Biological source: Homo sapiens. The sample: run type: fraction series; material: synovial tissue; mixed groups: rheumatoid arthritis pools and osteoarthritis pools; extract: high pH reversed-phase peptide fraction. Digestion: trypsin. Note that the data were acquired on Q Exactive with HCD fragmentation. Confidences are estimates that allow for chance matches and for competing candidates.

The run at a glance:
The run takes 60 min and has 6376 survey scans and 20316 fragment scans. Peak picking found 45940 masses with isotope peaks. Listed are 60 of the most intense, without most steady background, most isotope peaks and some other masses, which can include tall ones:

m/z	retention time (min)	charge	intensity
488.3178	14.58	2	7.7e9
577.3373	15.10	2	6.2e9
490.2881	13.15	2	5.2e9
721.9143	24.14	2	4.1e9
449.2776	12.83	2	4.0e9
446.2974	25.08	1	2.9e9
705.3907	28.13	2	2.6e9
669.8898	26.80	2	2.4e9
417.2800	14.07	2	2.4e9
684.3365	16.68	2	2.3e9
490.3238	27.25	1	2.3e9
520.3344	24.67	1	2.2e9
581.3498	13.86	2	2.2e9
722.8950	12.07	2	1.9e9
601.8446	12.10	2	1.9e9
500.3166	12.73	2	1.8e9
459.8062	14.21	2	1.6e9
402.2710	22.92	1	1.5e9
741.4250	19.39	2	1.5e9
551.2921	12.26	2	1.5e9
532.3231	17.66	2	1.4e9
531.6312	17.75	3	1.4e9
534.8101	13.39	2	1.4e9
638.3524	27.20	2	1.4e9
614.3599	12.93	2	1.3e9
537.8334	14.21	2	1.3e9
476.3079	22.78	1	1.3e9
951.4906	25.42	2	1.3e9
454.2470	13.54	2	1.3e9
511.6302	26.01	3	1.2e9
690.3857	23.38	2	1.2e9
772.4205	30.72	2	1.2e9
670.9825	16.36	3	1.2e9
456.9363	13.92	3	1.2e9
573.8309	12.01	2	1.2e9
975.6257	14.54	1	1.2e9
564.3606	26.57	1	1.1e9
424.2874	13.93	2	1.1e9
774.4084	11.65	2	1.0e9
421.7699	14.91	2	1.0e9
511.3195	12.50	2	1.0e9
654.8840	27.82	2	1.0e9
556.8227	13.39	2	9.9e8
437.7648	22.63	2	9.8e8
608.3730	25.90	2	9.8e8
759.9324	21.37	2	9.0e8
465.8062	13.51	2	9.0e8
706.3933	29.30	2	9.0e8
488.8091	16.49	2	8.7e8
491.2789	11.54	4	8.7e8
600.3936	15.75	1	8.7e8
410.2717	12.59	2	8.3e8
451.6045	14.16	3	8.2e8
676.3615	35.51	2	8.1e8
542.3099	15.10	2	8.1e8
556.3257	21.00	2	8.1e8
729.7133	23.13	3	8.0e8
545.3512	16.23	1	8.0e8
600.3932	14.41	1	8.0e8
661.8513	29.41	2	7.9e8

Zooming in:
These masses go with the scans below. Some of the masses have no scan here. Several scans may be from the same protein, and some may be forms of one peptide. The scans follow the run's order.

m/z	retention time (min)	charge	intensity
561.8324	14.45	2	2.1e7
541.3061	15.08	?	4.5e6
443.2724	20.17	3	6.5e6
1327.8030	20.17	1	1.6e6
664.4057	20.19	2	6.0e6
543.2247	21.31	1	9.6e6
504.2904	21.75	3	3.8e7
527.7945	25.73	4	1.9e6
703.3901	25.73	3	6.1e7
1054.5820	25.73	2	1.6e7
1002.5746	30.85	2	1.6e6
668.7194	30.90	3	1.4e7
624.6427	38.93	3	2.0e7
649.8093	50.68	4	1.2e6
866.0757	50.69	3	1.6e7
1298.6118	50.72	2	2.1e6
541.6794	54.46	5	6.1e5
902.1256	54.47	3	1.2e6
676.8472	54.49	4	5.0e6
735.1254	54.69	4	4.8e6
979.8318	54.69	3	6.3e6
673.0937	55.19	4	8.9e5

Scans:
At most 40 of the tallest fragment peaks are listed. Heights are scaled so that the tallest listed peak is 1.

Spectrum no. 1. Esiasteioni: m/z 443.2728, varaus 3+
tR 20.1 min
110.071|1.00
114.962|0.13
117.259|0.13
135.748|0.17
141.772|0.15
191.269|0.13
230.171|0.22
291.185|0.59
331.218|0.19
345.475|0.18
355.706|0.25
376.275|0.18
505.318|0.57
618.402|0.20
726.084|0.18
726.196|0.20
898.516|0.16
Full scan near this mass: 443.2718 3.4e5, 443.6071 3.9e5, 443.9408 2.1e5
Candidates, best first: {"[TMT6plex]-TIHELEK[TMT6plex]": "95%"}
Source protein: Myosin-7 (MYH7, P12883) (or a close relative)
Peak assignments:
immonium H	110.071
whole tag	230.171
b3^2	291.185
b1	331.218
b4^2	355.706
y1	376.275
y2	505.318
y3	618.402

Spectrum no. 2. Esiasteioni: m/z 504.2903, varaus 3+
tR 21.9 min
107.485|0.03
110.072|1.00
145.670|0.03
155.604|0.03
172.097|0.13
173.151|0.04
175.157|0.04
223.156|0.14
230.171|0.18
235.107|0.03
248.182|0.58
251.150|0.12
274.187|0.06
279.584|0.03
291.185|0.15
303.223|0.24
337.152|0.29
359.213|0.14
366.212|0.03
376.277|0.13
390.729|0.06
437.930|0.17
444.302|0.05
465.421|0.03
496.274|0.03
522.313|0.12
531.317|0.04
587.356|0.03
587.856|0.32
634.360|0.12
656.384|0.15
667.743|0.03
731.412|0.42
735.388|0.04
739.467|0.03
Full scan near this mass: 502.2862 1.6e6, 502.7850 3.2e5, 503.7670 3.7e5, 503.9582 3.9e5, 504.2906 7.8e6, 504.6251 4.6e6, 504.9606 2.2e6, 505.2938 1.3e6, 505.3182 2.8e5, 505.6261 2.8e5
Candidates, best first: none found

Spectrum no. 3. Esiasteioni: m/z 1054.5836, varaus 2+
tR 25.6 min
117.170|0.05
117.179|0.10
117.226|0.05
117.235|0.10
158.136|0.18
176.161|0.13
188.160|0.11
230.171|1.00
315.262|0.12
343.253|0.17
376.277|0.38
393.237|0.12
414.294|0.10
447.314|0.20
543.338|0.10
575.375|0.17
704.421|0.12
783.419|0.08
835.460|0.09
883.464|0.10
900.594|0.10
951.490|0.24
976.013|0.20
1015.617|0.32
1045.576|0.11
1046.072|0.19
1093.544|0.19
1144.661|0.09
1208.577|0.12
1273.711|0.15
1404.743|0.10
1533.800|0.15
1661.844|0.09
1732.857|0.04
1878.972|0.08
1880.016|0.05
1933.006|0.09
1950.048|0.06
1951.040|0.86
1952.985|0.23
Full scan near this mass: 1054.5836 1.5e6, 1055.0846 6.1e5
Candidates, best first: {"[TMT6plex]-LAEK[TMT6plex]DEEMEQAK[TMT6plex]": "99%"}
Source protein: Myosin-7 (MYH7, P12883) (or a close relative)
Peak assignments:
whole tag	230.171
a1	315.262
b1	343.253
y1	376.277
b2	414.294
y2	447.314
b3	543.338
y3	575.375
y4	704.421
y9^2	783.419
y5	835.460
y11^2	883.464
b4	900.594
b5	1015.617
parent-H2O^2	1045.576
parent-NH3^2	1046.072
y7	1093.544
b6	1144.661
y8	1208.577
b7	1273.711
b8	1404.743
b9	1533.800
b10	1661.844
b11	1732.857

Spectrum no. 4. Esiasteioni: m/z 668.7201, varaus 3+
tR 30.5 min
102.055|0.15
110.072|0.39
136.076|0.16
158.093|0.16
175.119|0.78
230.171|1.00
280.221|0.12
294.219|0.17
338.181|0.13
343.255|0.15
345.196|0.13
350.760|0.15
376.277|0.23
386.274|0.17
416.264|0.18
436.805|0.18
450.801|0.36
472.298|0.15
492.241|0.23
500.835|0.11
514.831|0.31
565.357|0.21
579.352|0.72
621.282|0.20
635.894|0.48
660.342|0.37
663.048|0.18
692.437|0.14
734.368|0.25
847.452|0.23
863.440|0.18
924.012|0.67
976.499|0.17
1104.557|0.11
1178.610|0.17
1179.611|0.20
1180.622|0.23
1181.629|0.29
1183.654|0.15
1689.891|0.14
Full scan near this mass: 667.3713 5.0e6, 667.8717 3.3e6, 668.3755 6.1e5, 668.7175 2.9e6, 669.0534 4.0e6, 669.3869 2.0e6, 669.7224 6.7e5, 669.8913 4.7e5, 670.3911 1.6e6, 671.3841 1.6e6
Candidates, best first: {"[TMT6plex]-K[TMT6plex]LAEQELIETSER": "99%"}
Source protein: Myosin-7 (MYH7, P12883) (or a close relative)
Peak assignments:
immonium E	102.055
y1-NH3	158.093
y1	175.119
whole tag	230.171
b1^2	294.219
b2^2	350.760
b4^2	450.801
y4	492.241
b5^2	514.831
b6^2	579.352
y5	621.282
b7^2	635.894
parent-NH3^3	663.048
b8^2	692.437
y6	734.368
y7	847.452
y8	976.499
y9	1104.557

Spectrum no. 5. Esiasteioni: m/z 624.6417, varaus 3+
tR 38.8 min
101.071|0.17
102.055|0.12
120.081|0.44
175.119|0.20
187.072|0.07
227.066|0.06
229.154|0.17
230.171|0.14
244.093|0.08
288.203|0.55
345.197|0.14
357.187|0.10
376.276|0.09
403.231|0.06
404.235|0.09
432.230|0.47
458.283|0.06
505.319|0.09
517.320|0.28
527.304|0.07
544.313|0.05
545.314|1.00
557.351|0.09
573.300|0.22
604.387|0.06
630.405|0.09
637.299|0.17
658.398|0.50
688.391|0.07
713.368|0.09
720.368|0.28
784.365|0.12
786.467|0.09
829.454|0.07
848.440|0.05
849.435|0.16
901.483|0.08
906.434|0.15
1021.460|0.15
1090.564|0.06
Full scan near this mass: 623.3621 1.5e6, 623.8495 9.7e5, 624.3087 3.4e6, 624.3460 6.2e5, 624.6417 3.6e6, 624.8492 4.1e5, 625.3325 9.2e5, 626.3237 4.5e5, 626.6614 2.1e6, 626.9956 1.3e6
Candidates, best first: unknown

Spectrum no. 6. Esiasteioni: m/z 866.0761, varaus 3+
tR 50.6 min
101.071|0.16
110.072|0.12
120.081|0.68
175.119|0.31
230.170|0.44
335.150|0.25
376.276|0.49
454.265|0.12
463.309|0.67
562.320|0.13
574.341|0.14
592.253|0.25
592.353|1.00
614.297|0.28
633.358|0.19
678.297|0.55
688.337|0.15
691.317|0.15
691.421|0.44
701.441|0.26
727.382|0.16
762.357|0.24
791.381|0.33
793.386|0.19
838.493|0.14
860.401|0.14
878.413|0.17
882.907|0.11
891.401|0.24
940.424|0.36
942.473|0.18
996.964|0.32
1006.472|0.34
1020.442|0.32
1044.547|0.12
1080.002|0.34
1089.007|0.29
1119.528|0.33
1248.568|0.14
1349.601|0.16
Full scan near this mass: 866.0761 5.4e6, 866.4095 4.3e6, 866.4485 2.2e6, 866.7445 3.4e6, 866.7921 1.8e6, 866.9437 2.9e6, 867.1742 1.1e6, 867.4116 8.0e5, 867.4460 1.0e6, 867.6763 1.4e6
Candidates, best first: {"[TMT6plex]-M[Oxidation]DADLSQLQTEVEEAVQEC[Carbamidomethyl]R": "99%"}
Source protein: Myosin-7 (MYH7, P12883)
Peak assignments:
immonium Q	101.071
y1	175.119
whole tag	230.170
y2	335.150
y4	592.253
b4-CH4SO	614.297
b4	678.297
y5	691.317
b5-CH4SO	727.382
y6	762.357
b5	791.381
parent-NH3^3	860.401
b6	878.413
y7	891.401
b7-CH4SO	942.473
b7	1006.472
y8	1020.442
y11	1349.601

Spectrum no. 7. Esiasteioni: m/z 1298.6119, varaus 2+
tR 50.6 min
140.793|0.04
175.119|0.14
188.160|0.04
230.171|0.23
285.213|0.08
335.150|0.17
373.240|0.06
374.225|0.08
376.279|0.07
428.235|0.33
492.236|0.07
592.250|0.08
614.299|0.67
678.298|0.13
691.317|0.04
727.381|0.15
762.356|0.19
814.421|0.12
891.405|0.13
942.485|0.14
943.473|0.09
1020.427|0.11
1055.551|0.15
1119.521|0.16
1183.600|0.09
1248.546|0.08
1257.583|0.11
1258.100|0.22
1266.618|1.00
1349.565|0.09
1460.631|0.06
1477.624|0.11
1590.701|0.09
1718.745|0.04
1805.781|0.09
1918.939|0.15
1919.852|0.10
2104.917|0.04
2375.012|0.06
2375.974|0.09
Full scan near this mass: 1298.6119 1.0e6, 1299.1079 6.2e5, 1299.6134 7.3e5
The same neutral mass as scan 6, in a different charge state and at about the same time. Recurring here: that scan's b4, y1, y2, y4, y5, y6, y7 and y8.
Candidates, best first: {"[TMT6plex]-M[Oxidation]DADLSQLQTEVEEAVQEC[Carbamidomethyl]R": "99%"}
Source protein: Myosin-7 (MYH7, P12883)
Peak assignments:
y1	175.119
whole tag	230.171
y2	335.150
b2-CH4SO	428.235
b2	492.236
y4	592.250
b4-CH4SO	614.299
b4	678.298
y5	691.317
b5-CH4SO	727.381
y6	762.356
b6-CH4SO	814.421
y7	891.405
y8	1020.427
y9	1119.521
y10	1248.546
parent-CH4SO^2	1266.618
y12-NH3	1460.631
y16	1918.939

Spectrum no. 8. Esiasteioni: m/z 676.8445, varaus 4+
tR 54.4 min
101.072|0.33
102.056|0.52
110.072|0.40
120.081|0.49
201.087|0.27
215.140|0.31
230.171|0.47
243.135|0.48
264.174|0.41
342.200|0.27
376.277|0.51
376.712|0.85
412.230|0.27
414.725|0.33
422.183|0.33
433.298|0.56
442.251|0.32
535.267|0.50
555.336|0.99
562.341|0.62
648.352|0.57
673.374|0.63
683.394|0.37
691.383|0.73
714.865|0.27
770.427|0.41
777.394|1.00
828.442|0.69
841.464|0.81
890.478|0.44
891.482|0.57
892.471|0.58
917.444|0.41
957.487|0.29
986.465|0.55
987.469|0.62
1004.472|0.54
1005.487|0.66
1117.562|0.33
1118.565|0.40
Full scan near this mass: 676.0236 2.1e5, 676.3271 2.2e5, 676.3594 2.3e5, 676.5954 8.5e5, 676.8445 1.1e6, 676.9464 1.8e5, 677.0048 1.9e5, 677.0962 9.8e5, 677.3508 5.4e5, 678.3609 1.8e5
Candidates, best first: {"[TMT6plex]-M[Oxidation]ELQSALEEAEASLEHEEGK[TMT6plex]": "90%"}
Source protein: Myosin-7 (MYH7, P12883)
Peak assignments:
immonium Q	101.072
immonium E	102.056
immonium H	110.072
whole tag	230.171
y1	376.277
y5^2	414.725
y2	433.298
b2-CH4SO	442.251
b3-CH4SO	555.336
y3	562.341
y4-H2O	673.374
b4-CH4SO	683.394
y4	691.383
y11^2	714.865
b5-CH4SO	770.427
y5	828.442
b6-CH4SO	841.464
y6	957.487

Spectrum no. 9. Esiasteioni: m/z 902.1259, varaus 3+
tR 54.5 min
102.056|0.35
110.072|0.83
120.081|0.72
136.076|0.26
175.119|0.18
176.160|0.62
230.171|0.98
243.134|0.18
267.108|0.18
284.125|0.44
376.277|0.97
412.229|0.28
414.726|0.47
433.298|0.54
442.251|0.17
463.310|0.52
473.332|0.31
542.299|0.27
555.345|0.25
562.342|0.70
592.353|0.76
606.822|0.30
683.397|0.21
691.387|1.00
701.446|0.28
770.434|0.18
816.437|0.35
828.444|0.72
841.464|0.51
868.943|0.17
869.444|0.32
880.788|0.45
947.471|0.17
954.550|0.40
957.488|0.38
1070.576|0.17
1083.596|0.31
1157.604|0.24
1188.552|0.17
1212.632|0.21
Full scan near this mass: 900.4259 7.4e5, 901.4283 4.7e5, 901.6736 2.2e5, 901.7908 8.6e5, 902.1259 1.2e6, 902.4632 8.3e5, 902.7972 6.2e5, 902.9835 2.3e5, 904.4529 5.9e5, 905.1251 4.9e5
Same neutral mass as scan 8, at another charge and at about the same time. The peaks in common include that scan's y1, y2, y3, y4, y5, y5^2 and y6.
Candidates, best first: {"[TMT6plex]-M[Oxidation]ELQSALEEAEASLEHEEGK[TMT6plex]": "90%"}
Source protein: Myosin-7 (MYH7, P12883)
Peak assignments:
immonium E	102.056
immonium H	110.072
whole tag	230.171
y1	376.277
y5^2	414.726
y2	433.298
b2-CH4SO	442.251
y3	562.342
b4-CH4SO	683.397
y4	691.387
y5	828.444
b6-CH4SO	841.464
parent-CH4SO^3	880.788
b7-CH4SO	954.550
y6	957.488
y7	1070.576
b8-CH4SO	1083.596
y8	1157.604
b9-CH4SO	1212.632

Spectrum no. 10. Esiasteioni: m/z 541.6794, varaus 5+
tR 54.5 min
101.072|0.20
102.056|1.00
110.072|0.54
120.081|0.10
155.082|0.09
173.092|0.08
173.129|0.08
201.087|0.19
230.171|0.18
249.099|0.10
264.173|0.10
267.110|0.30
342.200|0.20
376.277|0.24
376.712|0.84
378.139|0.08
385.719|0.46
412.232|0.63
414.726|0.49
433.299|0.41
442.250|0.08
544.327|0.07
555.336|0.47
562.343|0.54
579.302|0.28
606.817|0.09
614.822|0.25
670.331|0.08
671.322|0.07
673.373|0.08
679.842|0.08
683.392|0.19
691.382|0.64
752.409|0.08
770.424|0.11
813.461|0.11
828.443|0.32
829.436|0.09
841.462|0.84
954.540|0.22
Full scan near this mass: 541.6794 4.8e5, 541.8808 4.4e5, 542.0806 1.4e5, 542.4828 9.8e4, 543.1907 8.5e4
The same neutral mass as scan 9, at another charge and at about the same time. The peaks in common include scan 9's y1, y2, y3, y4, y5 and y5^2.
Candidates, best first: {"[TMT6plex]-M[Oxidation]ELQSALEEAEASLEHEEGK[TMT6plex]": "90%"}
Source protein: Myosin-7 (MYH7, P12883)
Peak assignments:
immonium Q	101.072
immonium E	102.056
immonium H	110.072
whole tag	230.171
y1	376.277
y5^2	414.726
y2	433.299
b2-CH4SO	442.250
y3-H2O	544.327
b3-CH4SO	555.336
y3	562.343
y8^2	579.302
y9^2	614.822
y4-H2O	673.373
b4-CH4SO	683.392
y4	691.382
b5-CH4SO	770.424
y5	828.443
b6-CH4SO	841.462

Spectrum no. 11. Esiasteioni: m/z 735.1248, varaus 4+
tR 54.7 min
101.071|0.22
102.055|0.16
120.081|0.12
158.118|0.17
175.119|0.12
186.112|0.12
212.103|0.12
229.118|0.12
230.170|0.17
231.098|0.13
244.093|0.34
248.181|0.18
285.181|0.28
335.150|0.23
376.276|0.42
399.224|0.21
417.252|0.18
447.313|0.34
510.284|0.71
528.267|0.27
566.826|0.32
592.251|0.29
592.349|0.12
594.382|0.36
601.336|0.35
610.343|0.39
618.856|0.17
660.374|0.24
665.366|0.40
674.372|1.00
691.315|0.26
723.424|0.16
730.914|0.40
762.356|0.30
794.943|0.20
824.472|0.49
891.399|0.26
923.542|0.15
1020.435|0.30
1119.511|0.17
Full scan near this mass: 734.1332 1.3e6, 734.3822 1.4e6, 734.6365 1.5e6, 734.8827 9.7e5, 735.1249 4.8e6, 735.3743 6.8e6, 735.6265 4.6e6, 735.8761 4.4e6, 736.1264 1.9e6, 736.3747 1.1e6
Compared with scan 7, this peptide measures about 341.26 Da heavier. Shared peaks include that scan's y1, y2, y4, y5, y6, y7, y8 and y9.
Candidates, best first: {"[TMT6plex]-K[TMT6plex]MDADLSQLQTEVEEAVQEC[Carbamidomethyl]R": "99%"}
Source protein: Myosin-7 (MYH7, P12883)
Peak assignments:
immonium Q	101.071
immonium E	102.055
y1	175.119
int(DL)	229.118
whole tag	230.170
int(TE)	231.098
y2	335.150
b3^2	417.252
b5^2	510.284
b6^2	566.826
y4	592.251
b7-H2O^2	601.336
b7^2	610.343
b8-H2O^2	665.366
b8^2	674.372
y5	691.315
b9^2	730.914
y6	762.356
b10^2	794.943
y7	891.399
y8	1020.435
y9	1119.511

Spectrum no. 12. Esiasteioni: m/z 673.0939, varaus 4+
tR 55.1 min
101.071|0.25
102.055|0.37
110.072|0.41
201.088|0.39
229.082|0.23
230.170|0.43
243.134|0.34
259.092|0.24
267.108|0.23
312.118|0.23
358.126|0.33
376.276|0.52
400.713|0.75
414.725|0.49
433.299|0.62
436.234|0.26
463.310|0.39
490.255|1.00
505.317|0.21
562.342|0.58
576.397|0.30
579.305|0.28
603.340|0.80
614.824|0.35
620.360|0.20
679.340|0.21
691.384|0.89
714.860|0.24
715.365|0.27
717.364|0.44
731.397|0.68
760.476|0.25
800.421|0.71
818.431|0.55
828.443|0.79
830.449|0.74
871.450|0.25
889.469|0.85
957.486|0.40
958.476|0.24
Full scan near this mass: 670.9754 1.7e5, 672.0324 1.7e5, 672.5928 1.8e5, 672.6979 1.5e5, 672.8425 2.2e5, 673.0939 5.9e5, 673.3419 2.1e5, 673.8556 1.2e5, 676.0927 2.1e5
Candidates, best first: {"[TMT6plex]-MELQSALEEAEASLEHEEGK[TMT6plex] selected as M+1": "99%"}
Source protein: Myosin-7 (MYH7, P12883)
Peak assignments:
immonium Q	101.071
immonium E	102.055
immonium H	110.072
int(EA)	201.088
whole tag	230.170
int(EL)	243.134
int(EE)	259.092
int(EH)	267.108
y1	376.276
y5^2	414.725
y2	433.299
b2	490.255
y3	562.342
y8^2	579.305
b3	603.340
y9^2	614.824
y10^2	679.340
y4	691.384
y11^2	714.860
y11^2 13C	715.365
b4	731.397
b5-H2O	800.421
b5	818.431
y5	828.443
b6-H2O	871.450
b6	889.469
y6	957.486

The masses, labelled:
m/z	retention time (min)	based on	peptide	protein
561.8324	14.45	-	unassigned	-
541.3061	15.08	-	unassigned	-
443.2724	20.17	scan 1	[TMT6plex]-TIHELEK[TMT6plex]	MYH7 (or a close relative)
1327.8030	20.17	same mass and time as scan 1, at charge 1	[TMT6plex]-TIHELEK[TMT6plex]	MYH7 (or a close relative)
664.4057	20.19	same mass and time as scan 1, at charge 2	[TMT6plex]-TIHELEK[TMT6plex]	MYH7 (or a close relative)
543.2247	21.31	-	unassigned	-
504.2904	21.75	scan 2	unassigned	-
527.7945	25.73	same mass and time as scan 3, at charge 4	[TMT6plex]-LAEK[TMT6plex]DEEMEQAK[TMT6plex]	MYH7 (or a close relative)
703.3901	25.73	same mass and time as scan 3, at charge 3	[TMT6plex]-LAEK[TMT6plex]DEEMEQAK[TMT6plex]	MYH7 (or a close relative)
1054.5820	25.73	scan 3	[TMT6plex]-LAEK[TMT6plex]DEEMEQAK[TMT6plex]	MYH7 (or a close relative)
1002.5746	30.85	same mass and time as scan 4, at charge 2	[TMT6plex]-K[TMT6plex]LAEQELIETSER	MYH7 (or a close relative)
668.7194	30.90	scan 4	[TMT6plex]-K[TMT6plex]LAEQELIETSER	MYH7 (or a close relative)
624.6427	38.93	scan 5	unassigned	-
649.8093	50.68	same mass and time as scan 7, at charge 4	[TMT6plex]-M[Oxidation]DADLSQLQTEVEEAVQEC[Carbamidomethyl]R	MYH7
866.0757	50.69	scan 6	[TMT6plex]-M[Oxidation]DADLSQLQTEVEEAVQEC[Carbamidomethyl]R	MYH7
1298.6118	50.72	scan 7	[TMT6plex]-M[Oxidation]DADLSQLQTEVEEAVQEC[Carbamidomethyl]R	MYH7
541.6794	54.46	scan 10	[TMT6plex]-M[Oxidation]ELQSALEEAEASLEHEEGK[TMT6plex]	MYH7
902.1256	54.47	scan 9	[TMT6plex]-M[Oxidation]ELQSALEEAEASLEHEEGK[TMT6plex]	MYH7
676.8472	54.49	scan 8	[TMT6plex]-M[Oxidation]ELQSALEEAEASLEHEEGK[TMT6plex]	MYH7
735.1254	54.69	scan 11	[TMT6plex]-K[TMT6plex]MDADLSQLQTEVEEAVQEC[Carbamidomethyl]R	MYH7
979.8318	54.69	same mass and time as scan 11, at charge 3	[TMT6plex]-K[TMT6plex]MDADLSQLQTEVEEAVQEC[Carbamidomethyl]R	MYH7
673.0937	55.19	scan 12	[TMT6plex]-MELQSALEEAEASLEHEEGK[TMT6plex] selected as M+1	MYH7

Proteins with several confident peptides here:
- Scans 1, 3, 4, 6, 7, 8, 9, 10, 11 and 12: 6 peptides of Myosin-7 (MYH7, P12883). These scans cover residues 1522-1528, 1538-1557, 1576-1587, 1700-1712 and 1729-1749 of its 1935 residues. 3 of the peptides could also come from a close relative.